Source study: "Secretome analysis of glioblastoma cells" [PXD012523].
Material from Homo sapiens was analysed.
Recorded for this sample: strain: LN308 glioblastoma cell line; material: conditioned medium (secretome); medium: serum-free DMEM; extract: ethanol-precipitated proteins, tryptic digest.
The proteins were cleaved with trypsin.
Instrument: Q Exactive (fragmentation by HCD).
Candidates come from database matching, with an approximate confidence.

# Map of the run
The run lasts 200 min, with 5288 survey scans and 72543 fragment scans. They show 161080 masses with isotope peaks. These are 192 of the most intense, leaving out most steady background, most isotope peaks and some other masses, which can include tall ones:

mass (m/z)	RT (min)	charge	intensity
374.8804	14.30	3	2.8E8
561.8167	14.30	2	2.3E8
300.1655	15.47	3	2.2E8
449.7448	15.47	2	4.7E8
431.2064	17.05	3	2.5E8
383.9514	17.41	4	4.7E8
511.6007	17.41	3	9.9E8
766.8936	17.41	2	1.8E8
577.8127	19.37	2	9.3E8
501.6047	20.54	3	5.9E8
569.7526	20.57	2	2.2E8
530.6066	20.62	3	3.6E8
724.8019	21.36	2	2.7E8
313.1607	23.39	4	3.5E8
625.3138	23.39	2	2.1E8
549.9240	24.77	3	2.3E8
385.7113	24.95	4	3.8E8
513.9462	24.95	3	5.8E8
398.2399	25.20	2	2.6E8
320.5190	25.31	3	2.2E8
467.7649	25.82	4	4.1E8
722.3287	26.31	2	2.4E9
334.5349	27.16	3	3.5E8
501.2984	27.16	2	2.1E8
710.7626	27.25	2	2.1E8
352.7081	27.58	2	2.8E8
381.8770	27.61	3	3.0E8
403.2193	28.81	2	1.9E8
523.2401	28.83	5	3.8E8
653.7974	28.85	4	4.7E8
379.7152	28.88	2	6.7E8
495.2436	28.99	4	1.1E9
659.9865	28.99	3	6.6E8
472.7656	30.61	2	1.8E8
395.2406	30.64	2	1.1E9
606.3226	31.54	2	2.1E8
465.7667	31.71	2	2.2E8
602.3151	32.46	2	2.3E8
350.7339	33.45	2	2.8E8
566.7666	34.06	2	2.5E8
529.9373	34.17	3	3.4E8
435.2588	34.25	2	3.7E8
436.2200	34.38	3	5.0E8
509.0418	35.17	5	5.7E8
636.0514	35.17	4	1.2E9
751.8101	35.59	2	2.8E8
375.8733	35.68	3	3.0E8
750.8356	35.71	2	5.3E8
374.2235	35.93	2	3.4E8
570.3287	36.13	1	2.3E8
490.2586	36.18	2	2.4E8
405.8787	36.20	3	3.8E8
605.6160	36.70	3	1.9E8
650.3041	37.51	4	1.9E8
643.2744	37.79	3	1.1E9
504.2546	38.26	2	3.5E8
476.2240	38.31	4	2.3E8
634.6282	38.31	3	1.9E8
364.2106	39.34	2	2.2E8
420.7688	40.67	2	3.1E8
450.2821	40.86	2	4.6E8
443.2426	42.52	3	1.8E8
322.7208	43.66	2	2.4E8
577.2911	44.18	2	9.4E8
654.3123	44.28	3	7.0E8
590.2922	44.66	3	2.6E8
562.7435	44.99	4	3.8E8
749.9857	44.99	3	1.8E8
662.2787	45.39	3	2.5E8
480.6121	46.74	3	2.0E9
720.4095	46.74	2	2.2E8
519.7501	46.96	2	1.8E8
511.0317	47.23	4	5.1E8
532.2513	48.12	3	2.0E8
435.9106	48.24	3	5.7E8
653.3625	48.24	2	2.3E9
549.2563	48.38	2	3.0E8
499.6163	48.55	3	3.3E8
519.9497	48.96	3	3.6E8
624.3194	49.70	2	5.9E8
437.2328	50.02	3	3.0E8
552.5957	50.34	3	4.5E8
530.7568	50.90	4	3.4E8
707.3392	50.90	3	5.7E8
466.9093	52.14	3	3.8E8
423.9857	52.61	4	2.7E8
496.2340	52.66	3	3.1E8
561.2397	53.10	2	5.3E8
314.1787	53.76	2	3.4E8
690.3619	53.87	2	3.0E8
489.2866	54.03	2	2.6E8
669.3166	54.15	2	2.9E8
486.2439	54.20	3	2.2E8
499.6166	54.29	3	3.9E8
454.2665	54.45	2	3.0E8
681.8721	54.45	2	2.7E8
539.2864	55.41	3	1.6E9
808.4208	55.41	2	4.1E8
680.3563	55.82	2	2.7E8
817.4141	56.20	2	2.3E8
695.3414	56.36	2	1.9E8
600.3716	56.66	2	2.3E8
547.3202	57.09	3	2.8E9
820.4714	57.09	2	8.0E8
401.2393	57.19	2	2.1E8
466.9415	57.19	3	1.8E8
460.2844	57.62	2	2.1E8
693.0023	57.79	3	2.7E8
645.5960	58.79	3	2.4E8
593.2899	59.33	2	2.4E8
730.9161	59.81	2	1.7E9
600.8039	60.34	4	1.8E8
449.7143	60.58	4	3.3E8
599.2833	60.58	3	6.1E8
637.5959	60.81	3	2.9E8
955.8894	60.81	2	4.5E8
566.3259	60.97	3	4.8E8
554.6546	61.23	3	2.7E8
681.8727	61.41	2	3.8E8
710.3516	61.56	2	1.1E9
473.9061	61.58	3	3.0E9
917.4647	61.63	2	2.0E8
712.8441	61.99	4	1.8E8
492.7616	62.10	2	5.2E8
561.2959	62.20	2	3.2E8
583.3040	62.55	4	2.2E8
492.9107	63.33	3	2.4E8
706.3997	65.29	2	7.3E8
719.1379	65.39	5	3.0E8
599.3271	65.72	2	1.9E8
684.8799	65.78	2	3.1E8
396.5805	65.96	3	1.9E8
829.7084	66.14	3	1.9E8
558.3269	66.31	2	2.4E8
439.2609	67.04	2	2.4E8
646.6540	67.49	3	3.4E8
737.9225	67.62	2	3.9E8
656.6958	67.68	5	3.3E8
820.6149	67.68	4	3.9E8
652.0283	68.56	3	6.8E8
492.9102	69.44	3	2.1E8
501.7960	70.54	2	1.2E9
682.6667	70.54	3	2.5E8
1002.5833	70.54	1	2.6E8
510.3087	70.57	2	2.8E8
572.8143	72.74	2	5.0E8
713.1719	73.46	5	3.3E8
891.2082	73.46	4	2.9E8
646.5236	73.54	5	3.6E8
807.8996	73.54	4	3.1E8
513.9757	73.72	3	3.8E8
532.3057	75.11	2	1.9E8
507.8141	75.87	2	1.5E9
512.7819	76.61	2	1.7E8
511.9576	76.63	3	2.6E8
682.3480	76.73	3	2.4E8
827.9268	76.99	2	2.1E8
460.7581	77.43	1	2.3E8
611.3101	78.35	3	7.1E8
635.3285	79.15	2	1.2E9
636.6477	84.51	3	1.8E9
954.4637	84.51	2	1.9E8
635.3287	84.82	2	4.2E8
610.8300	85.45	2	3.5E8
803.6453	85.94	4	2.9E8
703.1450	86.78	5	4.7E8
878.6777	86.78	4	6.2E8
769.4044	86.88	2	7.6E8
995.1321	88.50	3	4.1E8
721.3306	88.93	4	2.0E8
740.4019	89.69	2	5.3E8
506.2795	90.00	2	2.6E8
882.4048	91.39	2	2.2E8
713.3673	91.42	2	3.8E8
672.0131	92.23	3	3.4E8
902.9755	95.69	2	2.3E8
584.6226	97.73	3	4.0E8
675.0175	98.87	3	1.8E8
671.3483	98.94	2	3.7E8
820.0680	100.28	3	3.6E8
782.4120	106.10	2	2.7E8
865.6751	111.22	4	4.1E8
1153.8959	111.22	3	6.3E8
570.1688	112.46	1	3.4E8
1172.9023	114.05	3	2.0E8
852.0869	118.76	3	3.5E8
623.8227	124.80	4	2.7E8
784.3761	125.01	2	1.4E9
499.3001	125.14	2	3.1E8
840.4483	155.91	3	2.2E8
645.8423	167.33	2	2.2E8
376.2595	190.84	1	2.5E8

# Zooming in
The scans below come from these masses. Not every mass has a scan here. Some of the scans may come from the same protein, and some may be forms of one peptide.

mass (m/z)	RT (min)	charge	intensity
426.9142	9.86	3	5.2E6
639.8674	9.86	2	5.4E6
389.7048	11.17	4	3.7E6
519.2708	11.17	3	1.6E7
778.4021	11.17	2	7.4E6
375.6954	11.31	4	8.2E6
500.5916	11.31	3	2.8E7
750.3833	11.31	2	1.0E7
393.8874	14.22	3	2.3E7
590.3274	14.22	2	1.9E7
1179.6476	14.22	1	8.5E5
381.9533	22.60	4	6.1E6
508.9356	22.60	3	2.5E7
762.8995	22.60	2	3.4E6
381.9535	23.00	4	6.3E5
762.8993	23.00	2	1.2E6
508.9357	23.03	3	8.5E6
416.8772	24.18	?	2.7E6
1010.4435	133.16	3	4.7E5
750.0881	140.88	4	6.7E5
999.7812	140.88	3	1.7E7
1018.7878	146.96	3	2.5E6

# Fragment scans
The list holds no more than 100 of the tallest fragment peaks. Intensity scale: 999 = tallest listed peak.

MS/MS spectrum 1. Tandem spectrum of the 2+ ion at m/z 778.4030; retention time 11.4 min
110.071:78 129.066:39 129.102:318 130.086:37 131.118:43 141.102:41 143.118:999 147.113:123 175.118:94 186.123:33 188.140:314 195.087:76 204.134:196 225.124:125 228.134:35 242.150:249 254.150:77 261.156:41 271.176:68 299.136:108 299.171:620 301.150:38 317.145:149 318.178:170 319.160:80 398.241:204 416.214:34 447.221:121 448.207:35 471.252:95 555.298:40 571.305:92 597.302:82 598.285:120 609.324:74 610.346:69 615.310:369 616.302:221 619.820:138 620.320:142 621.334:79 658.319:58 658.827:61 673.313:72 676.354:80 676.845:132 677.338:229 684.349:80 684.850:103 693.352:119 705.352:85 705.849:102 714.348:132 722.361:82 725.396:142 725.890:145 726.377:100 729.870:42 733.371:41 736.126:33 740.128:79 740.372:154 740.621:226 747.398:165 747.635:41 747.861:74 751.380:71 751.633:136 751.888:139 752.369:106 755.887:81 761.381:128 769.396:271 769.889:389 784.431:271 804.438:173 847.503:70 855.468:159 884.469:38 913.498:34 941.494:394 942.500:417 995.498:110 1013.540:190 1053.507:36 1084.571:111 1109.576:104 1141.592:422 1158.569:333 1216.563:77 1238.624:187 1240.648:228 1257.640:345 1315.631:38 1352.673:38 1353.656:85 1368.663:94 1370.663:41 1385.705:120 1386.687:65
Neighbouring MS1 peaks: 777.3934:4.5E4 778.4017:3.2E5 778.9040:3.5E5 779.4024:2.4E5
Candidates:
1) (cam)-IQVYSRHPAENGK, 90%
Protein: Beta-2-microglobulin (B2M, P61769)
Peak assignments:
147.113	y1
204.134	y2
318.178	y3
447.221	y4
615.310	y6
752.369	y7
995.498	y9
1158.569	y10
1257.640	y11
1385.705	y12
693.352	y12(2+)
299.171	b2
398.241	b3
804.438	b6
941.494	b7
471.252	b7(2+)
1109.576	b9
555.298	b9(2+)
1238.624	b10
619.820	b10(2+)
1352.673	b11
676.845	b11(2+)
705.352	b12(2+)
129.102	y1-H2O
130.086	y1-NH3
186.123	y2-H2O
301.150	y3-NH3
597.302	y6-H2O
598.285	y6-NH3
620.320	y11-H2O(2+)
1368.663	y12-NH3
684.349	y12-H2O(2+)
143.118	a1
271.176	a2
913.498	a7
769.396	precursor-H2O(2+)
769.889	precursor-NH3(2+)
228.134	int QV
110.071	imm. H
684.850	y12-H2O(2+) M+1
705.849	b12(2+) M+1
942.500	b7 M+1

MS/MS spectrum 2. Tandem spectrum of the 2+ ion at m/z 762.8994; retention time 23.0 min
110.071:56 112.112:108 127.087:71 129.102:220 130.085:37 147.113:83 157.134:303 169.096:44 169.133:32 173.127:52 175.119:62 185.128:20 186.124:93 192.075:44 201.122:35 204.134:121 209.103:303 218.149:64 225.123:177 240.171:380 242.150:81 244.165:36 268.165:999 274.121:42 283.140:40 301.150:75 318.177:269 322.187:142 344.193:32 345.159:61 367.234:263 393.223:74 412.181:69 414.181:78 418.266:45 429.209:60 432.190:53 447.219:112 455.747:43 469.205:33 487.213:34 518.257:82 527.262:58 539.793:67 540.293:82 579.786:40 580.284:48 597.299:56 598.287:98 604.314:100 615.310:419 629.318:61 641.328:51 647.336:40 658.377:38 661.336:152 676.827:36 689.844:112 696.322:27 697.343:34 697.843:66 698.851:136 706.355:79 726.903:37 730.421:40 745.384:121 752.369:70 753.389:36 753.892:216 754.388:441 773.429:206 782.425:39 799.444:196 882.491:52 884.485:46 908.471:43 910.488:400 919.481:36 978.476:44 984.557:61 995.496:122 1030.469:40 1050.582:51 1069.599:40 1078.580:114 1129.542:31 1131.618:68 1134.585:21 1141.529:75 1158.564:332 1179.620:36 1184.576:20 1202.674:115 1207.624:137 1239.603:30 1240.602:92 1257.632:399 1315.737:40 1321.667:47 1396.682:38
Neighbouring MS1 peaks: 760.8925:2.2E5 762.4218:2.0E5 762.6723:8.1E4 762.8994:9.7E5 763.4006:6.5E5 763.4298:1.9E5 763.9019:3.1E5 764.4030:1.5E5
Relative to scan 1, the neutral mass is about 31.01 Da lighter. Recurring here: that scan's y2, y3, y4, y6, y7, y9, y10 and y11. Moved by the same mass, divided by the ion's charge: that scan's b2 to 268.165, b3 to 367.234, b6 to 773.429, b7 to 910.488, b7(2+) to 455.747.
Candidates:
1) (+26)-IQVYSRHPAENGK, 85%
Protein: Beta-2-microglobulin (B2M, P61769)
Peak assignments:
147.113	y1
204.134	y2
318.177	y3
447.219	y4
518.257	y5
615.310	y6
752.369	y7
908.471	y8
995.496	y9
1158.564	y10
579.786	y10(2+)
1257.632	y11
629.318	y11(2+)
268.165	b2
367.234	b3
773.429	b6
910.488	b7
455.747	b7(2+)
1078.580	b9
539.793	b9(2+)
1207.624	b10
604.314	b10(2+)
1321.667	b11
661.336	b11(2+)
689.844	b12(2+)
129.102	y1-H2O
130.085	y1-NH3
186.124	y2-H2O
301.150	y3-NH3
429.209	y4-H2O
597.299	y6-H2O
598.287	y6-NH3
978.476	y9-NH3
1141.529	y10-NH3
1240.602	y11-NH3
112.112	a1
240.171	a2
882.491	a7
1050.582	a9
1179.620	a10
753.892	precursor-H2O(2+)
754.388	precursor-NH3(2+)
169.096	int PA
412.181	int PAEN
469.205	int PAENG
110.071	imm. H
540.293	b9(2+) M+1
580.284	y10(2+) M+1

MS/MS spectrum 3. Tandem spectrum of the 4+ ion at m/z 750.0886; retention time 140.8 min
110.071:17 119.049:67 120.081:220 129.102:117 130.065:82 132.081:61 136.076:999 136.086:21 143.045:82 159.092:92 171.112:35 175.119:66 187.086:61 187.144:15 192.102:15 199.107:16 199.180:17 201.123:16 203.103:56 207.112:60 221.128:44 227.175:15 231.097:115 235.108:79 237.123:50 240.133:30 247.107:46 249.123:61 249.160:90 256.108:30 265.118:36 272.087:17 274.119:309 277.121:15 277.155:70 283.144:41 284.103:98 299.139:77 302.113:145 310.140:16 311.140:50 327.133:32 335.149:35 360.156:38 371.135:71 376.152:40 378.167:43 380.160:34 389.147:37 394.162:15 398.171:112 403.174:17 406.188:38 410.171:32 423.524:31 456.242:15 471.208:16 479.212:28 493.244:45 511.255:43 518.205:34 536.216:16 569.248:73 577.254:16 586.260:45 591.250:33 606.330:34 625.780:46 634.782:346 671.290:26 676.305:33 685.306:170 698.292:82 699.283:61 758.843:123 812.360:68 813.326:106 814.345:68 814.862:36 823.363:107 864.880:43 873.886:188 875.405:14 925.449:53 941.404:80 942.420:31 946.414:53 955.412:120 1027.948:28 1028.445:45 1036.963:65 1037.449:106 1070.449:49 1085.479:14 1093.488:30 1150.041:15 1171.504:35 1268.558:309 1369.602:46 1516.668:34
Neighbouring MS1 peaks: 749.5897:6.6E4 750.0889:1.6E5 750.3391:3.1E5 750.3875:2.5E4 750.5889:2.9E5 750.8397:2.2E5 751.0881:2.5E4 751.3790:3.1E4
Candidates:
1) DWSFYLLYYTEFTPTEKDEYAC(cam)R, 99%
Protein: Beta-2-microglobulin (B2M, P61769)
Peak assignments:
175.119	y1
335.149	y2
406.188	y3
569.248	y4
698.292	y5
813.326	y6
941.404	y7
471.208	y7(2+)
1070.449	y8
1171.504	y9
586.260	y9(2+)
1268.558	y10
634.782	y10(2+)
423.524	y10(3+)
1369.602	y11
685.306	y11(2+)
1516.668	y12
758.843	y12(2+)
823.363	y13(2+)
873.886	y14(2+)
955.412	y15(2+)
1036.963	y16(2+)
1093.488	y17(2+)
1150.041	y18(2+)
302.113	b2
389.147	b3
536.216	b4
699.283	b5
812.360	b6
925.449	b7
577.254	y9-H2O(2+)
625.780	y10-H2O(2+)
676.305	y11-H2O(2+)
814.345	y13-H2O(2+)
814.862	y13-NH3(2+)
864.880	y14-H2O(2+)
946.414	y15-H2O(2+)
1027.948	y16-H2O(2+)
1028.445	y16-NH3(2+)
284.103	b2-H2O
371.135	b3-H2O
518.205	b4-H2O
274.119	a2
171.112	int TP-CO
199.107	int TP
199.180	int LL-CO
203.103	int TE-CO
207.112	int SF-CO
221.128	int FT-CO
227.175	int LL
231.097	int TE
235.108	int SF
237.123	int YT-CO
247.107	int YT-H2O
249.123	int FT
249.160	int YL-CO
265.118	int YT
277.155	int YL
283.144	int FY-CO
299.139	int YY-CO
311.140	int FY
327.133	int YY
360.156	int TEF-H2O
376.152	int YTE-H2O
378.167	int TEF
380.160	int SFY-H2O
394.162	int YTE
398.171	int SFY
456.242	int PTEK
479.212	int TEFT
511.255	int SFYL
120.081	imm. F
136.076	imm. Y
159.092	imm. W

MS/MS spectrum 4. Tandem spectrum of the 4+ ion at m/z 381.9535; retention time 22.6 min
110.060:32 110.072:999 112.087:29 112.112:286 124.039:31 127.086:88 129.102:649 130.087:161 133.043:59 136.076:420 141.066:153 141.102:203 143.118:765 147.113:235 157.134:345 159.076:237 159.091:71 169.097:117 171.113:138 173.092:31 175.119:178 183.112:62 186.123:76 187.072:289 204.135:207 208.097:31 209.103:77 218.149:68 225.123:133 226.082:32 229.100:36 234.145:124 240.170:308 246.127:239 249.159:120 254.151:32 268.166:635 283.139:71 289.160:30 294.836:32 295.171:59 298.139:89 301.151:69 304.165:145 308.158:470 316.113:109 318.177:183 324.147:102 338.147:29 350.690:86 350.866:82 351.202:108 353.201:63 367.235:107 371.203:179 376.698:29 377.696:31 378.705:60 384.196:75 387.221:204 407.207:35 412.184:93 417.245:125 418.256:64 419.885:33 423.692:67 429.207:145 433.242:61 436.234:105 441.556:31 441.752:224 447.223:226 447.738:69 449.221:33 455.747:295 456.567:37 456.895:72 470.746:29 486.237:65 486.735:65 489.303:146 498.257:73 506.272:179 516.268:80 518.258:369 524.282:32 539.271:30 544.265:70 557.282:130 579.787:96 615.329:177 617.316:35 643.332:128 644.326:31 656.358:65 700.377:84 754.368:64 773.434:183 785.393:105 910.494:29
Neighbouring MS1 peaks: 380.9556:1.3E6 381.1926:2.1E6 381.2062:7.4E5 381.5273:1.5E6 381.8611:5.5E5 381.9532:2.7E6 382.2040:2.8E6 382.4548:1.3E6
The same neutral mass as scan 2, at another charge and at about the same time. Recurring here: that scan's b7, b7(2+), y1, y2, y3, y4, y5 and y10(2+).
Candidates:
1) (+26)-IQVYSRHPAENGK, 90%
Protein: Beta-2-microglobulin (B2M, P61769)
Peak assignments:
147.113	y1
204.135	y2
318.177	y3
447.223	y4
518.258	y5
308.158	y6(2+)
498.257	y9(2+)
579.787	y10(2+)
419.885	y11(3+)
268.166	b2
367.235	b3
773.434	b6
387.221	b6(2+)
910.494	b7
455.747	b7(2+)
304.165	b7(3+)
129.102	y1-H2O
130.087	y1-NH3
186.123	y2-H2O
301.151	y3-NH3
429.207	y4-H2O
378.705	b6-NH3(2+)
112.112	a1
240.170	a2
377.696	precursor-NH3(4+)
141.102	int PA-CO
169.097	int PA
298.139	int PAE
407.207	int YSR
412.184	int PAEN
506.272	int VYSR
544.265	int YSRH
110.072	imm. H
112.087	imm. R-NH3
136.076	imm. Y

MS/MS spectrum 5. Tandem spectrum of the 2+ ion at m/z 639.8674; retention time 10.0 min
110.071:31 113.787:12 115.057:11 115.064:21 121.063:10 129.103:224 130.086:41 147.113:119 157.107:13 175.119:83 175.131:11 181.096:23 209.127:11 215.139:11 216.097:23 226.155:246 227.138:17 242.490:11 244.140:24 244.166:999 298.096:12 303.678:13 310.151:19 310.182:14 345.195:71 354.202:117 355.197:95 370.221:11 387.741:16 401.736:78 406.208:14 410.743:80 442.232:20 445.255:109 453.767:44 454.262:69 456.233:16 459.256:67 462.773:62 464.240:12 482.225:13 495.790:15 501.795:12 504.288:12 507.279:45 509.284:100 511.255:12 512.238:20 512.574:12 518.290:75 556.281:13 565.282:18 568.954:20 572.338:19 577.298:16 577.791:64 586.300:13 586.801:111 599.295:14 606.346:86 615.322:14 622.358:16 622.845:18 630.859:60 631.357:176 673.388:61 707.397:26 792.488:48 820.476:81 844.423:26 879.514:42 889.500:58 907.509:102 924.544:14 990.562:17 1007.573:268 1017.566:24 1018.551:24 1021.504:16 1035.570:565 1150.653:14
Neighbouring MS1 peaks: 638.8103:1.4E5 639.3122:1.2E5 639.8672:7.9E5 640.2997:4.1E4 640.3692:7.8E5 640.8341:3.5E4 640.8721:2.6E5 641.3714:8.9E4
Candidates:
1) RVNHVTLSQPK, 99%
Protein: Beta-2-microglobulin (B2M, P61769)
Peak assignments:
147.113	y1
244.166	y2
459.256	y4
572.338	y5
673.388	y6
370.221	b3
507.279	b4
606.346	b5
303.678	b5(2+)
707.397	b6
354.202	b6(2+)
820.476	b7
410.743	b7(2+)
907.509	b8
454.262	b8(2+)
1035.570	b9
518.290	b9(2+)
129.103	y1-H2O
130.086	y1-NH3
226.155	y2-H2O
227.138	y2-NH3
355.197	y3-NH3
442.232	y4-NH3
345.195	b6-H2O(2+)
401.736	b7-H2O(2+)
889.500	b8-H2O
445.255	b8-H2O(2+)
1017.566	b9-H2O
1018.551	b9-NH3
509.284	b9-H2O(2+)
792.488	a7
879.514	a8
1007.573	a9
630.859	precursor-H2O(2+)
631.357	precursor-NH3(2+)
215.139	int TL
216.097	int SQ
110.071	imm. H

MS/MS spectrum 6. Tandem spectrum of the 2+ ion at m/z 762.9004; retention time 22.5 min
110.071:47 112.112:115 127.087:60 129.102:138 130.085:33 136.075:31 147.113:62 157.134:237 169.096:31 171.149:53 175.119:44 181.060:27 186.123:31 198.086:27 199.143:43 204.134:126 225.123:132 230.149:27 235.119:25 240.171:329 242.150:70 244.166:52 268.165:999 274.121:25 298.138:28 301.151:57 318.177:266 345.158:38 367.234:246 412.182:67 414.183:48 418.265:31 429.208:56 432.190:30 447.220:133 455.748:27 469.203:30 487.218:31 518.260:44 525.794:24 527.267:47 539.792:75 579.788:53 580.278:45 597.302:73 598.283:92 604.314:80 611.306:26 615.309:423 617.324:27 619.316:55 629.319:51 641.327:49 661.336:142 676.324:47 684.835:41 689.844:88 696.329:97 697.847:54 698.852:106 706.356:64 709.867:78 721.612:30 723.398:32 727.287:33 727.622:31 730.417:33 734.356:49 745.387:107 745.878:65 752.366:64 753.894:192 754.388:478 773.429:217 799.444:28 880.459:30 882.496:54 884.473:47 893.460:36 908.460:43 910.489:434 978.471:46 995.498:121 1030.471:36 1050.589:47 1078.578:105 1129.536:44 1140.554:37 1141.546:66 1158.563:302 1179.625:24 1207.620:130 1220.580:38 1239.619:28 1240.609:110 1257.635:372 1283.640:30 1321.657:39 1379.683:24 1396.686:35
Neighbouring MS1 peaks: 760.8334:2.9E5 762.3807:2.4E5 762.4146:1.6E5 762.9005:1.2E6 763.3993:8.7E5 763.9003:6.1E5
Same neutral mass as scan 4, at another charge and at about the same time. Recurring here: that scan's b7, b7(2+), y1, y2, y3, y4, y5 and y10(2+).
Candidates:
1) (+26)-IQVYSRHPAENGK, 85%
Protein: Beta-2-microglobulin (B2M, P61769)
Peak assignments:
147.113	y1
204.134	y2
318.177	y3
447.220	y4
518.260	y5
615.309	y6
752.366	y7
908.460	y8
995.498	y9
1158.563	y10
579.788	y10(2+)
1257.635	y11
629.319	y11(2+)
268.165	b2
367.234	b3
617.324	b5
773.429	b6
910.489	b7
455.748	b7(2+)
1078.578	b9
539.792	b9(2+)
1207.620	b10
604.314	b10(2+)
1321.657	b11
661.336	b11(2+)
689.844	b12(2+)
129.102	y1-H2O
130.085	y1-NH3
186.123	y2-H2O
301.151	y3-NH3
429.208	y4-H2O
597.302	y6-H2O
598.283	y6-NH3
734.356	y7-H2O
978.471	y9-NH3
1140.554	y10-H2O
1141.546	y10-NH3
1239.619	y11-H2O
1240.609	y11-NH3
684.835	y12-NH3(2+)
893.460	b7-NH3
112.112	a1
240.171	a2
882.496	a7
1050.589	a9
1179.625	a10
753.894	precursor-H2O(2+)
754.388	precursor-NH3(2+)
169.096	int PA
235.119	int HP
298.138	int PAE
412.182	int PAEN
469.203	int PAENG
110.071	imm. H
136.075	imm. Y

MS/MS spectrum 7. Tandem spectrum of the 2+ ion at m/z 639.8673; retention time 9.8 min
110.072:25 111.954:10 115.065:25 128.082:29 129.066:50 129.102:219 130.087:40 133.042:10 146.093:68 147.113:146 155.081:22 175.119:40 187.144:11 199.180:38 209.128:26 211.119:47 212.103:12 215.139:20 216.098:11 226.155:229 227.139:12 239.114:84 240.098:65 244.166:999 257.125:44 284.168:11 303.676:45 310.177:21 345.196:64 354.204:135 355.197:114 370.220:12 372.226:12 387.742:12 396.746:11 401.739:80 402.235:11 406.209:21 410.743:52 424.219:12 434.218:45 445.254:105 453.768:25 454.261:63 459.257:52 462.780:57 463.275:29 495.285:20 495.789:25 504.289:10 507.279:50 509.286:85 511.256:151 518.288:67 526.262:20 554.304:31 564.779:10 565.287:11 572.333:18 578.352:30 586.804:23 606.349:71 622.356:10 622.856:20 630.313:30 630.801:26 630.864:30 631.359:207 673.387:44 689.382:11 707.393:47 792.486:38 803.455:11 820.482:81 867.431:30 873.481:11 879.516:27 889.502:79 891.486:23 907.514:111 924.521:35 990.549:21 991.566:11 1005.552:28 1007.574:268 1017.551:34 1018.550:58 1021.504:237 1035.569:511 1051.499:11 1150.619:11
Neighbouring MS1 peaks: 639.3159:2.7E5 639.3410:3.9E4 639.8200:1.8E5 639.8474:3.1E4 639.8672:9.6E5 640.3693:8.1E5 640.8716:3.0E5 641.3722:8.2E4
Same precursor as scan 5 and at about the same time. Recurring here: scan 5's b8(2+), b9, b9(2+), y1, y2, y4, y5 and y6.
Candidates:
1) RVNHVTLSQPK, 99%
Protein: Beta-2-microglobulin (B2M, P61769)
Peak assignments:
147.113	y1
244.166	y2
372.226	y3
459.257	y4
572.333	y5
673.387	y6
370.220	b3
507.279	b4
606.349	b5
303.676	b5(2+)
707.393	b6
354.204	b6(2+)
820.482	b7
410.743	b7(2+)
907.514	b8
454.261	b8(2+)
1035.569	b9
518.288	b9(2+)
129.102	y1-H2O
130.087	y1-NH3
226.155	y2-H2O
227.139	y2-NH3
355.197	y3-NH3
1005.552	y9-H2O
689.382	b6-H2O
345.196	b6-H2O(2+)
803.455	b7-NH3
401.739	b7-H2O(2+)
402.235	b7-NH3(2+)
889.502	b8-H2O
445.254	b8-H2O(2+)
1017.551	b9-H2O
1018.550	b9-NH3
509.286	b9-H2O(2+)
578.352	a5
792.486	a7
879.516	a8
1007.574	a9
630.864	precursor-H2O(2+)
631.359	precursor-NH3(2+)
187.144	int TL-CO
215.139	int TL
216.098	int SQ
110.072	imm. H

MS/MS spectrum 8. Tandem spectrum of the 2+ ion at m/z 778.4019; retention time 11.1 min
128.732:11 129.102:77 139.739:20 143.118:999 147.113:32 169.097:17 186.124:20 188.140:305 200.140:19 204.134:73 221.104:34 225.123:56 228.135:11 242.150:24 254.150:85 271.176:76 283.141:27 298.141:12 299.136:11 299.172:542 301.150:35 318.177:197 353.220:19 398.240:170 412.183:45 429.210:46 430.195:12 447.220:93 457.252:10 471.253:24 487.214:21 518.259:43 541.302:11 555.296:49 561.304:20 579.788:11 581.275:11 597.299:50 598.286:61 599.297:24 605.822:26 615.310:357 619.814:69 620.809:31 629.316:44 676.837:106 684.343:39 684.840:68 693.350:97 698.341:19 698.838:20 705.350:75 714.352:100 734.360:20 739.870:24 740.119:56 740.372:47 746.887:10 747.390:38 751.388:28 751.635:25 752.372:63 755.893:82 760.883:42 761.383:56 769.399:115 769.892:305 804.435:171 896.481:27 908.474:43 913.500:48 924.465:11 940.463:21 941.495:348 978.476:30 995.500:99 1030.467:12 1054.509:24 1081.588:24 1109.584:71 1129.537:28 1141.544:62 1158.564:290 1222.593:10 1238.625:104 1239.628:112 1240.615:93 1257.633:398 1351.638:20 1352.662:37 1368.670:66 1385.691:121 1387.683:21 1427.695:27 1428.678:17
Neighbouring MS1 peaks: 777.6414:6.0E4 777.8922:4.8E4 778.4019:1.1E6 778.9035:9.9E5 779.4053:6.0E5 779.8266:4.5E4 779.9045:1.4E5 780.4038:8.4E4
The same precursor as scan 1 and at about the same time. Recurring here: that scan's y4, y6, y7, y9, y10, y11, y12 and y12(2+).
Candidates:
1) (cam)-IQVYSRHPAENGK, 90%
Protein: Beta-2-microglobulin (B2M, P61769)
Peak assignments:
147.113	y1
204.134	y2
318.177	y3
447.220	y4
518.259	y5
615.310	y6
752.372	y7
908.474	y8
995.500	y9
1158.564	y10
579.788	y10(2+)
1257.633	y11
629.316	y11(2+)
1385.691	y12
693.350	y12(2+)
299.172	b2
398.240	b3
561.304	b4
804.435	b6
941.495	b7
471.253	b7(2+)
1109.584	b9
555.296	b9(2+)
1238.625	b10
619.814	b10(2+)
1352.662	b11
676.837	b11(2+)
705.350	b12(2+)
129.102	y1-H2O
186.124	y2-H2O
301.150	y3-NH3
429.210	y4-H2O
430.195	y4-NH3
597.299	y6-H2O
598.286	y6-NH3
734.360	y7-H2O
978.476	y9-NH3
1141.544	y10-NH3
1239.628	y11-H2O
1240.615	y11-NH3
620.809	y11-NH3(2+)
1368.670	y12-NH3
684.343	y12-H2O(2+)
684.840	y12-NH3(2+)
924.465	b7-NH3
143.118	a1
271.176	a2
913.500	a7
1081.588	a9
769.399	precursor-H2O(2+)
769.892	precursor-NH3(2+)
169.097	int PA
200.140	int QV-CO
228.135	int QV
298.141	int PAE
412.183	int PAEN

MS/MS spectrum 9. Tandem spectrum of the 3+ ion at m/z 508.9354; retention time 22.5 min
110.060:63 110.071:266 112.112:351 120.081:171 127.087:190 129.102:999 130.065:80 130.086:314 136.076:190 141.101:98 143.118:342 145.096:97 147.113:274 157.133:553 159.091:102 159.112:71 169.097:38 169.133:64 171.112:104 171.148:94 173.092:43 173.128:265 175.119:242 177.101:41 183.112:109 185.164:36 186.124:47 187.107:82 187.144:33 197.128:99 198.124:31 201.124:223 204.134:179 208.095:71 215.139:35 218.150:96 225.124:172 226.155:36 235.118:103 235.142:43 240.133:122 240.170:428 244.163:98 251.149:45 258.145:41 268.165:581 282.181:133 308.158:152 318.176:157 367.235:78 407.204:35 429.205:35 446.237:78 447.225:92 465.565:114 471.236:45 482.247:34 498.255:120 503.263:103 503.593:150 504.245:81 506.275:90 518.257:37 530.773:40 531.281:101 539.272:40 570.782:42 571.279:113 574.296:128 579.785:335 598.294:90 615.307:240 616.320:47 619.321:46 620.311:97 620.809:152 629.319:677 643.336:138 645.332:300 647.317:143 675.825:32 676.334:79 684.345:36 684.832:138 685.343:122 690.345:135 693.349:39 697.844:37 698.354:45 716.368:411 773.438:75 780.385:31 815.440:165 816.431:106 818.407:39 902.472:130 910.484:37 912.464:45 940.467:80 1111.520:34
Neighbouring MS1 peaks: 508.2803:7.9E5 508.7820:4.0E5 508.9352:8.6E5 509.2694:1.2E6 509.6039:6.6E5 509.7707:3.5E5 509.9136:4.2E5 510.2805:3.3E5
Same neutral mass as scan 2, in a different charge state. The peaks in common include that scan's y1, y2, y3, y4, y5, y6, y10(2+) and y11(2+).
Candidates:
1) (+26)-IQVYSRHPAENGK, 90%
Protein: Beta-2-microglobulin (B2M, P61769)
Peak assignments:
147.113	y1
204.134	y2
318.176	y3
447.225	y4
518.257	y5
615.307	y6
308.158	y6(2+)
498.255	y9(2+)
579.785	y10(2+)
629.319	y11(2+)
693.349	y12(2+)
268.165	b2
367.235	b3
773.438	b6
910.484	b7
129.102	y1-H2O
130.086	y1-NH3
186.124	y2-H2O
187.107	y2-NH3
429.205	y4-H2O
570.782	y10-H2O(2+)
571.279	y10-NH3(2+)
620.311	y11-H2O(2+)
620.809	y11-NH3(2+)
684.345	y12-H2O(2+)
684.832	y12-NH3(2+)
531.281	b9-NH3(2+)
112.112	a1
240.170	a2
503.263	precursor-NH3(3+)
141.101	int PA-CO
169.097	int PA
235.118	int HP
407.204	int YSR
506.275	int VYSR
110.071	imm. H
136.076	imm. Y
503.593	precursor-NH3(3+) M+1

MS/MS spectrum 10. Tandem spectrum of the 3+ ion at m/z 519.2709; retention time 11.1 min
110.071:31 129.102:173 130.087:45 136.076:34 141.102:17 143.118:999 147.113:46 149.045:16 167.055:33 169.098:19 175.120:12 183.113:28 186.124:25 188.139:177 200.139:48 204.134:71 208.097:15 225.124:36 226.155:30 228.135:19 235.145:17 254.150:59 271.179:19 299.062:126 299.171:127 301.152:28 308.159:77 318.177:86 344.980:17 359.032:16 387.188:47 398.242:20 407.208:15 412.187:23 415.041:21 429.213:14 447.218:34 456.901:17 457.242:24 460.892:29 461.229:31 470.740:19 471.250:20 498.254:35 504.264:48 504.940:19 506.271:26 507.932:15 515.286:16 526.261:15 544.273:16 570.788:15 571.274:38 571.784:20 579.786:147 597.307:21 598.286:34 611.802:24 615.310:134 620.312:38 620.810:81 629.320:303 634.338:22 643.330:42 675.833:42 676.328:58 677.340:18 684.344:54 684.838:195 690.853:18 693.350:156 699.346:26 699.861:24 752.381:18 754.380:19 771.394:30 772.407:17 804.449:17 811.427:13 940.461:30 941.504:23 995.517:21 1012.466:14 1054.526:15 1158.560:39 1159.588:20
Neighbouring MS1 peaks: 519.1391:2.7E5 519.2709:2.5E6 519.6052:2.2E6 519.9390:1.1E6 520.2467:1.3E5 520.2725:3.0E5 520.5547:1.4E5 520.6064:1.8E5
The same neutral mass as scan 1, at another charge and at about the same time. Recurring here: scan 1's b7(2+), y1, y2, y3, y4, y6, y10 and y12(2+).
Candidates:
1) (cam)-IQVYSRHPAENGK, 90%
Protein: Beta-2-microglobulin (B2M, P61769)
Peak assignments:
147.113	y1
204.134	y2
318.177	y3
447.218	y4
615.310	y6
308.159	y6(2+)
498.254	y9(2+)
1158.560	y10
579.786	y10(2+)
629.320	y11(2+)
693.350	y12(2+)
299.171	b2
398.242	b3
941.504	b7
471.250	b7(2+)
129.102	y1-H2O
130.087	y1-NH3
186.124	y2-H2O
301.152	y3-NH3
429.213	y4-H2O
598.286	y6-NH3
571.274	y10-NH3(2+)
620.312	y11-H2O(2+)
620.810	y11-NH3(2+)
684.344	y12-H2O(2+)
684.838	y12-NH3(2+)
544.273	b4-NH3
143.118	a1
271.179	a2
141.102	int PA-CO
169.098	int PA
200.139	int QV-CO
228.135	int QV
506.271	int VYSR
110.071	imm. H
136.076	imm. Y

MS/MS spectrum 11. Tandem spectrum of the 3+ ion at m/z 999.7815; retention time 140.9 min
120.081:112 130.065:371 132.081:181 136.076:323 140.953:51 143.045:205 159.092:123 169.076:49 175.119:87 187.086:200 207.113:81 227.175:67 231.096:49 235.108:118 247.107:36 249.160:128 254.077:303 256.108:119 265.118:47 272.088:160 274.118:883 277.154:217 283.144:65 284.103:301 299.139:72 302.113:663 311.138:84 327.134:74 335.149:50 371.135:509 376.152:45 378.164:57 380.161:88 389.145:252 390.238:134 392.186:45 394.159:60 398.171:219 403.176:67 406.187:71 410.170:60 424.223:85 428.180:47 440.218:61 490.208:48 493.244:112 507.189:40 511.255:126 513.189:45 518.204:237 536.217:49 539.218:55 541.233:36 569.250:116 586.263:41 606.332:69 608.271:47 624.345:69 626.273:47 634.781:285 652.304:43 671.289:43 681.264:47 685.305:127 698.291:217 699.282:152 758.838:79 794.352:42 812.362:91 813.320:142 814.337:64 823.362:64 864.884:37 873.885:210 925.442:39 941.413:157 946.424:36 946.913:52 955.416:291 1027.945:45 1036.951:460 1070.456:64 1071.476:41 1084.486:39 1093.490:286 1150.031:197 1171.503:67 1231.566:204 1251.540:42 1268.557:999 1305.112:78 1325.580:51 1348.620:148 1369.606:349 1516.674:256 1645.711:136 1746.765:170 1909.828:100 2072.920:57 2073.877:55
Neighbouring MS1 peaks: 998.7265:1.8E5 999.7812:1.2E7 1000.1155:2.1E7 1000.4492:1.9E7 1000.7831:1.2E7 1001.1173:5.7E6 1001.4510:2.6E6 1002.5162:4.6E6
Same neutral mass as scan 3, in a different charge state and at about the same time. The peaks in common include scan 3's y12, y12(2+), y13(2+), y14(2+), y15(2+), y16(2+), y17(2+) and y18(2+).
Candidates:
1) DWSFYLLYYTEFTPTEKDEYAC(cam)R, 99%
Protein: Beta-2-microglobulin (B2M, P61769)
Peak assignments:
175.119	y1
335.149	y2
406.187	y3
569.250	y4
698.291	y5
813.320	y6
941.413	y7
1070.456	y8
1171.503	y9
1268.557	y10
634.781	y10(2+)
1369.606	y11
685.305	y11(2+)
1516.674	y12
758.838	y12(2+)
1645.711	y13
823.362	y13(2+)
1746.765	y14
873.885	y14(2+)
1909.828	y15
955.416	y15(2+)
1036.951	y16(2+)
1093.490	y17(2+)
1150.031	y18(2+)
1231.566	y19(2+)
1348.620	y21(2+)
302.113	b2
389.145	b3
536.217	b4
699.282	b5
812.362	b6
925.442	b7
1251.540	y10-NH3
626.273	y10-NH3(2+)
864.884	y14-H2O(2+)
1027.945	y16-H2O(2+)
284.103	b2-H2O
371.135	b3-H2O
518.204	b4-H2O
681.264	b5-H2O
794.352	b6-H2O
274.118	a2
207.113	int SF-CO
227.175	int LL
231.096	int TE
235.108	int SF
247.107	int YT-H2O
249.160	int YL-CO
265.118	int YT
277.154	int YL
283.144	int FY-CO
299.139	int YY-CO
311.138	int FY
327.134	int YY
376.152	int YTE-H2O
378.164	int TEF
380.161	int SFY-H2O
390.238	int YLL
394.159	int YTE
398.171	int SFY
410.170	int YYT-H2O
424.223	int FYL
428.180	int YYT
440.218	int LYY
511.255	int SFYL
541.233	int YTEF
120.081	imm. F
136.076	imm. Y
159.092	imm. W

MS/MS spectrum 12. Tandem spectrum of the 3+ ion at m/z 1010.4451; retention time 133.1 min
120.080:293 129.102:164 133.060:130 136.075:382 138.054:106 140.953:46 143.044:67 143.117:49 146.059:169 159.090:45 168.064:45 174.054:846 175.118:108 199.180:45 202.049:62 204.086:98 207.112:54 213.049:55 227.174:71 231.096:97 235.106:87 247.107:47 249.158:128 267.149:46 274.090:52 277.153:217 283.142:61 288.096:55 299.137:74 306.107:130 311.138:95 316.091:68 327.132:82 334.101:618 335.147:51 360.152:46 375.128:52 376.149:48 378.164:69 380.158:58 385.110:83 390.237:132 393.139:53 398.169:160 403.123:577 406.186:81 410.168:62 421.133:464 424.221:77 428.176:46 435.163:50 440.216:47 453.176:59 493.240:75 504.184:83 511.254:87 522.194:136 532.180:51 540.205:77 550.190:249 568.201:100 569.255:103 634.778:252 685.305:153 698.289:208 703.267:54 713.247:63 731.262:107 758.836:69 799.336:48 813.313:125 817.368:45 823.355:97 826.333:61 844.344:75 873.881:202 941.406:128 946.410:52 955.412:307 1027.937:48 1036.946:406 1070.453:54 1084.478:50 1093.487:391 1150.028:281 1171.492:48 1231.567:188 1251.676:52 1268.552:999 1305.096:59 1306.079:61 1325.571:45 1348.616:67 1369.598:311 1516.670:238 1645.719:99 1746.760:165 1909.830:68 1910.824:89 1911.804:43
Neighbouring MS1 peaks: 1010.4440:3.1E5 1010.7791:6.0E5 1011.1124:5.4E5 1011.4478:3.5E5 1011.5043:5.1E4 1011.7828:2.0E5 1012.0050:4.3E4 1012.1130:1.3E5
Compared with scan 3, the neutral mass is about 31.99 Da heavier. Shared peaks include that scan's y12, y12(2+), y13(2+), y14(2+), y15(2+), y16(2+), y17(2+) and y18(2+). Moved by the same mass: that scan's b2 to 334.101, b3 to 421.133, b4 to 568.201, b5 to 731.262, b6 to 844.344.
Candidates:
1) DW(diox)SFYLLYYTEFTPTEKDEYAC(cam)R, 90%
Protein: Beta-2-microglobulin (B2M, P61769)
Peak assignments:
175.118	y1
335.147	y2
406.186	y3
569.255	y4
698.289	y5
813.313	y6
941.406	y7
1070.453	y8
1171.492	y9
1268.552	y10
634.778	y10(2+)
1369.598	y11
685.305	y11(2+)
1516.670	y12
758.836	y12(2+)
1645.719	y13
823.355	y13(2+)
1746.760	y14
873.881	y14(2+)
1909.830	y15
955.412	y15(2+)
1036.946	y16(2+)
1093.487	y17(2+)
1150.028	y18(2+)
1231.567	y19(2+)
1305.096	y20(2+)
1348.616	y21(2+)
334.101	b2
421.133	b3
568.201	b4
731.262	b5
844.344	b6
946.410	y15-H2O(2+)
1027.937	y16-H2O(2+)
1084.478	y17-H2O(2+)
316.091	b2-H2O
403.123	b3-H2O
550.190	b4-H2O
713.247	b5-H2O
826.333	b6-H2O
306.107	a2
393.139	a3
540.205	a4
703.267	a5
199.180	int LL-CO
207.112	int SF-CO
227.174	int LL
231.096	int TE
235.106	int SF
249.158	int YL-CO
277.153	int YL
283.142	int FY-CO
299.137	int YY-CO
311.138	int FY
327.132	int YY
360.152	int TEF-H2O
378.164	int TEF
380.158	int SFY-H2O
390.237	int YLL
398.169	int SFY
410.168	int YYT-H2O
424.221	int FYL
428.176	int YYT
435.163	int W(diox)SF-H2O
440.216	int LYY
453.176	int W(diox)SF
511.254	int SFYL
120.080	imm. F
136.075	imm. Y
159.090	imm. W
1910.824	y15 M+1

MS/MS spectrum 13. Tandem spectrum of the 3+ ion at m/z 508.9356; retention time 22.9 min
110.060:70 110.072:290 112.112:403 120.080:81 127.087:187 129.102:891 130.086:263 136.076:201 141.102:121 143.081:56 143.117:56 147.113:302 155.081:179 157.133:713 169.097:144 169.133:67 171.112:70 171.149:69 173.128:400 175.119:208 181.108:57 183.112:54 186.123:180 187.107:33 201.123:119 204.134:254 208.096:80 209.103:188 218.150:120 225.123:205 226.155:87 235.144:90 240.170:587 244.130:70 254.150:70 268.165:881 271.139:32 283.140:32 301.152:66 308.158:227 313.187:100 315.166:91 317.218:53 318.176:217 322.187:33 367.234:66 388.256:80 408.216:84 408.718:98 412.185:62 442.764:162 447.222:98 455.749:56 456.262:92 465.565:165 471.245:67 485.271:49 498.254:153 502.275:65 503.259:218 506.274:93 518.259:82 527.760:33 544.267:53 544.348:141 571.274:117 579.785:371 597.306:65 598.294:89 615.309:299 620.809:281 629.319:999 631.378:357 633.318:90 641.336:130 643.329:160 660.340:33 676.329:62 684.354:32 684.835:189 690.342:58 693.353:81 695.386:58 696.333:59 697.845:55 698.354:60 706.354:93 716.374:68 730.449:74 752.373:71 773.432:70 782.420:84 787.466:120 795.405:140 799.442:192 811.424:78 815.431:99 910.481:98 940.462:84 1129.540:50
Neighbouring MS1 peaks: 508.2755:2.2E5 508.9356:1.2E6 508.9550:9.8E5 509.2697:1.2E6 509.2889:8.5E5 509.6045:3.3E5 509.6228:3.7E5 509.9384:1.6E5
The same neutral mass as scan 4, in a different charge state and at about the same time. The peaks in common include scan 4's y1, y2, y3, y4, y5, y6(2+), y9(2+) and y10(2+).
Candidates:
1) (+26)-IQVYSRHPAENGK, 90%
Protein: Beta-2-microglobulin (B2M, P61769)
Peak assignments:
147.113	y1
204.134	y2
318.176	y3
447.222	y4
518.259	y5
615.309	y6
308.158	y6(2+)
752.373	y7
498.254	y9(2+)
579.785	y10(2+)
629.319	y11(2+)
693.353	y12(2+)
268.165	b2
367.234	b3
773.432	b6
910.481	b7
455.749	b7(2+)
129.102	y1-H2O
130.086	y1-NH3
186.123	y2-H2O
187.107	y2-NH3
301.152	y3-NH3
571.274	y10-NH3(2+)
620.809	y11-NH3(2+)
684.835	y12-NH3(2+)
112.112	a1
240.170	a2
503.259	precursor-NH3(3+)
141.102	int PA-CO
169.097	int PA
412.185	int PAEN
506.274	int VYSR
544.267	int YSRH
110.072	imm. H
136.076	imm. Y

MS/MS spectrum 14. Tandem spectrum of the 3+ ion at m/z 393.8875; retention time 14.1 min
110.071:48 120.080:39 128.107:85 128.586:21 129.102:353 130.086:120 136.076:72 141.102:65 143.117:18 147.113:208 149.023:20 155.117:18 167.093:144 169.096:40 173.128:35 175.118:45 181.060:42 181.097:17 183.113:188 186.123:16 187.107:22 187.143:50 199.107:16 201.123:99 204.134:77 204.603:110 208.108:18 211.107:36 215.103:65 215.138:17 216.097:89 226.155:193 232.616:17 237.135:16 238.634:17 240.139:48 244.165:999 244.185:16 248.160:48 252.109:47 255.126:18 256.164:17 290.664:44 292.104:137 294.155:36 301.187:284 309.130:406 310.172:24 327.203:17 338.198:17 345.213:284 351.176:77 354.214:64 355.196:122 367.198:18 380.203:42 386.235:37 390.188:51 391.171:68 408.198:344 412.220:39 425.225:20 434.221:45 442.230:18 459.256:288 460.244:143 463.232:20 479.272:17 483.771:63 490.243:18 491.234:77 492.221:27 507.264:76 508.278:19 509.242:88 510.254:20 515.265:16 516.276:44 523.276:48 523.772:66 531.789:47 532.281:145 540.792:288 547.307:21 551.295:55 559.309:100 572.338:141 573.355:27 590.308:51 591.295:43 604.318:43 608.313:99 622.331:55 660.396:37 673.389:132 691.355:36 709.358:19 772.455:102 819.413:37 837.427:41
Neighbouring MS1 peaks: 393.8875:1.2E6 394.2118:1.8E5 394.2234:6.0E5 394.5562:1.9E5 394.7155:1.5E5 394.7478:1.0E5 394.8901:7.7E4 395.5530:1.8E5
Against scan 7, the neutral mass is about 99.08 Da lighter. Recurring here: that scan's y1, y2, y4, y5 and y6. Moved by the same mass: that scan's b4 to 408.198 (b3 here), b5 to 507.264 (b4 here), b6 to 608.313 (b5 here).
Candidates:
1) VNH(cam)VTLSQPK, 90%
Protein: Beta-2-microglobulin (B2M, P61769)
Peak assignments:
147.113	y1
244.165	y2
459.256	y4
572.338	y5
673.389	y6
772.455	y7
483.771	y8(2+)
540.792	y9(2+)
408.198	b3
204.603	b3(2+)
507.264	b4
608.313	b5
129.102	y1-H2O
130.086	y1-NH3
226.155	y2-H2O
354.214	y3-H2O
355.196	y3-NH3
442.230	y4-NH3
531.789	y9-H2O(2+)
532.281	y9-NH3(2+)
390.188	b3-H2O
391.171	b3-NH3
490.243	b4-NH3
590.308	b5-H2O
186.123	a2
380.203	a3
479.272	a4
173.128	int VT-CO
183.113	int VT-H2O
187.143	int TL-CO
201.123	int VT
215.138	int TL
216.097	int SQ
294.155	int H(cam)V
309.130	int NH(cam)
509.242	int NH(cam)VT
110.071	imm. H

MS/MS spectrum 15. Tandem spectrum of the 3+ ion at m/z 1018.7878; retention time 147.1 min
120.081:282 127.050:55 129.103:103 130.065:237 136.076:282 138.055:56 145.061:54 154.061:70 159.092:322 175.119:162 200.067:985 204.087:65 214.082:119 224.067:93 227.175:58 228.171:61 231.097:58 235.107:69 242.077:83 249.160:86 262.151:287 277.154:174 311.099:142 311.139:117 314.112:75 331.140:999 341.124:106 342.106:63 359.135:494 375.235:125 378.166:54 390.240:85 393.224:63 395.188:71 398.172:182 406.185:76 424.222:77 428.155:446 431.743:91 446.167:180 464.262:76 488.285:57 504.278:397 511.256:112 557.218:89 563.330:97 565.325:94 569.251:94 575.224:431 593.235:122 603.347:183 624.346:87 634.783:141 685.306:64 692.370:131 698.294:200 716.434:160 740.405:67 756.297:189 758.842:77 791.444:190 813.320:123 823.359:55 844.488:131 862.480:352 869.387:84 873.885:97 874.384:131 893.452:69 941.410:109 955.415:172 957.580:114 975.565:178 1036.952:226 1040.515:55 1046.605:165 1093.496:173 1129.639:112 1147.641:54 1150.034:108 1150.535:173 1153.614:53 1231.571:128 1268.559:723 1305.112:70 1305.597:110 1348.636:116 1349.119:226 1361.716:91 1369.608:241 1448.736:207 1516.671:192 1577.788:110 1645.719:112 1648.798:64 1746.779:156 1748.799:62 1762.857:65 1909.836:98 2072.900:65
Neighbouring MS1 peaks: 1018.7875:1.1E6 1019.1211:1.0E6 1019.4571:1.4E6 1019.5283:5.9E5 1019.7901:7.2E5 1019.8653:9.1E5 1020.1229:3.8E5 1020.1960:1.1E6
Relative to scan 3, the neutral mass is about 57.02 Da heavier. Shared peaks include that scan's y12, y12(2+), y13(2+), y14(2+), y15(2+), y16(2+), y17(2+) and y18(2+). Shifted by that mass: that scan's b2 to 359.135, b3 to 446.167, b4 to 593.235, b5 to 756.297, b6 to 869.387.
Candidates:
1) (cam)-DWSFYLLYYTEFTPTEKDEYAC(cam)R, 70%
Protein: Beta-2-microglobulin (B2M, P61769), if the peptide is right
Peak assignments:
175.119	y1
406.185	y3
569.251	y4
698.294	y5
813.320	y6
941.410	y7
1268.559	y10
634.783	y10(2+)
1369.608	y11
685.306	y11(2+)
1516.671	y12
758.842	y12(2+)
1645.719	y13
823.359	y13(2+)
1746.779	y14
873.885	y14(2+)
1909.836	y15
955.415	y15(2+)
2072.900	y16
1036.952	y16(2+)
1093.496	y17(2+)
1150.034	y18(2+)
1231.571	y19(2+)
1305.112	y20(2+)
1348.636	y21(2+)
359.135	b2
446.167	b3
593.235	b4
756.297	b5
869.387	b6
341.124	b2-H2O
428.155	b3-H2O
575.224	b4-H2O
145.061	a1
331.140	a2
227.175	int LL
231.097	int TE
235.107	int SF
249.160	int YL-CO
277.154	int YL
311.139	int FY
378.166	int TEF
390.240	int YLL
398.172	int SFY
424.222	int FYL
511.256	int SFYL
120.081	imm. F
136.076	imm. Y
159.092	imm. W
874.384	y14(2+) M+1
1150.535	y18(2+) M+1

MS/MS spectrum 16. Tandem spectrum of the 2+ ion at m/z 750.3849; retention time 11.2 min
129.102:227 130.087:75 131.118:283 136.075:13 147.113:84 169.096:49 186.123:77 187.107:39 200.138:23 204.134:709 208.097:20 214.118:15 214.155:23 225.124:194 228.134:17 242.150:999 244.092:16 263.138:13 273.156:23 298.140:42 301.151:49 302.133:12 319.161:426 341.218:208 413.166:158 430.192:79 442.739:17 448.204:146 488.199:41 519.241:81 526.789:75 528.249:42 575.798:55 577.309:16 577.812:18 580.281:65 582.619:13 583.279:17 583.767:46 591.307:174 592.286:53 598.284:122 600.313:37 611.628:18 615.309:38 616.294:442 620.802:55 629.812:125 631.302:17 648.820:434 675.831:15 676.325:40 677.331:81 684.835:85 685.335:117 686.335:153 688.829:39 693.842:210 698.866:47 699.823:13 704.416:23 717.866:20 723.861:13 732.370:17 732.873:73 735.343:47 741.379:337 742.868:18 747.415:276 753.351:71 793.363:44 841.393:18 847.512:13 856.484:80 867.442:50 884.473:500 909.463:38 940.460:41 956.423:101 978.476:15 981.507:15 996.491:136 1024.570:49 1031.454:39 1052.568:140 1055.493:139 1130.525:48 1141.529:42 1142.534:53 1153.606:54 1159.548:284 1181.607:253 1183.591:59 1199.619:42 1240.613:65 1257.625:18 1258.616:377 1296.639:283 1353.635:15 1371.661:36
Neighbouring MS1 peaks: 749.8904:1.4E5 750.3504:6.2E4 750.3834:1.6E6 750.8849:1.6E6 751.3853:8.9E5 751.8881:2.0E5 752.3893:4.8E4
Against scan 8, this peptide measures about 56.03 Da lighter. The peaks in common include that scan's y1 and y2. Moved by the same mass, divided by the ion's charge: that scan's b11 to 1296.639, b11(2+) to 648.820, b12(2+) to 677.331.
Candidates:
1) IQVYSRHPAEN(deam)GK, 98%
Protein: Beta-2-microglobulin (B2M, P61769)
Peak assignments:
147.113	y1
204.134	y2
319.161	y3
448.204	y4
519.241	y5
616.294	y6
753.351	y7
996.491	y9
1159.548	y10
580.281	y10(2+)
1258.616	y11
629.812	y11(2+)
693.842	y12(2+)
242.150	b2
341.218	b3
747.415	b6
884.473	b7
442.739	b7(2+)
1052.568	b9
526.789	b9(2+)
1181.607	b10
1296.639	b11
648.820	b11(2+)
677.331	b12(2+)
129.102	y1-H2O
130.087	y1-NH3
186.123	y2-H2O
187.107	y2-NH3
301.151	y3-H2O
302.133	y3-NH3
430.192	y4-H2O
598.284	y6-H2O
735.343	y7-H2O
978.476	y9-H2O
1141.529	y10-H2O
1240.613	y11-H2O
620.802	y11-H2O(2+)
684.835	y12-H2O(2+)
685.335	y12-NH3(2+)
225.124	b2-NH3
867.442	b7-NH3
214.155	a2
856.484	a7
1024.570	a9
1153.606	a10
741.379	precursor-H2O(2+)
169.096	int PA
200.138	int QV-CO
228.134	int QV
263.138	int VY
298.140	int PAE
413.166	int PAEN(deam)
136.075	imm. Y
1142.534	y10-H2O M+1

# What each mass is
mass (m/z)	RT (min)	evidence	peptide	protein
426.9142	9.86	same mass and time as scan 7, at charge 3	RVNHVTLSQPK	B2M
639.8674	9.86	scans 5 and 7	RVNHVTLSQPK	B2M
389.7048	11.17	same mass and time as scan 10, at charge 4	(cam)-IQVYSRHPAENGK	B2M
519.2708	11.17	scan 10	(cam)-IQVYSRHPAENGK	B2M
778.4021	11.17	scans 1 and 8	(cam)-IQVYSRHPAENGK	B2M
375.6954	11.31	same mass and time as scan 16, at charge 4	IQVYSRHPAEN(deam)GK	B2M
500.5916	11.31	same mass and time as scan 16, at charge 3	IQVYSRHPAEN(deam)GK	B2M
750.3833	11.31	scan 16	IQVYSRHPAEN(deam)GK	B2M
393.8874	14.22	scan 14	VNH(cam)VTLSQPK	B2M
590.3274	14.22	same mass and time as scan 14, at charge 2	VNH(cam)VTLSQPK	B2M
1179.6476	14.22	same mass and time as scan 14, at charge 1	VNH(cam)VTLSQPK	B2M
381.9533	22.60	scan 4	(+26)-IQVYSRHPAENGK	B2M
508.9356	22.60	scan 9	(+26)-IQVYSRHPAENGK	B2M
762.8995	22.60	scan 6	(+26)-IQVYSRHPAENGK	B2M
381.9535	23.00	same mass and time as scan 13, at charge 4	(+26)-IQVYSRHPAENGK	B2M
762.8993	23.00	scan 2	(+26)-IQVYSRHPAENGK	B2M
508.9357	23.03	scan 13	(+26)-IQVYSRHPAENGK	B2M
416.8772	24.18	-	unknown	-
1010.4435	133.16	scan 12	DW(diox)SFYLLYYTEFTPTEKDEYAC(cam)R	B2M
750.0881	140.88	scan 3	DWSFYLLYYTEFTPTEKDEYAC(cam)R	B2M
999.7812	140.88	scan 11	DWSFYLLYYTEFTPTEKDEYAC(cam)R	B2M
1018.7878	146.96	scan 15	(cam)-DWSFYLLYYTEFTPTEKDEYAC(cam)R (uncertain)	B2M, if the peptide is right

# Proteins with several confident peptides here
- Scans 1, 2, 3, 4, 5, 6, 7, 8, 9, 10, 11, 12, 13, 14 and 16: 4 peptides of Beta-2-microglobulin (B2M, P61769). These scans cover residues 27-39 and 79-111 of its 119 residues. Scan 15 may belong here too.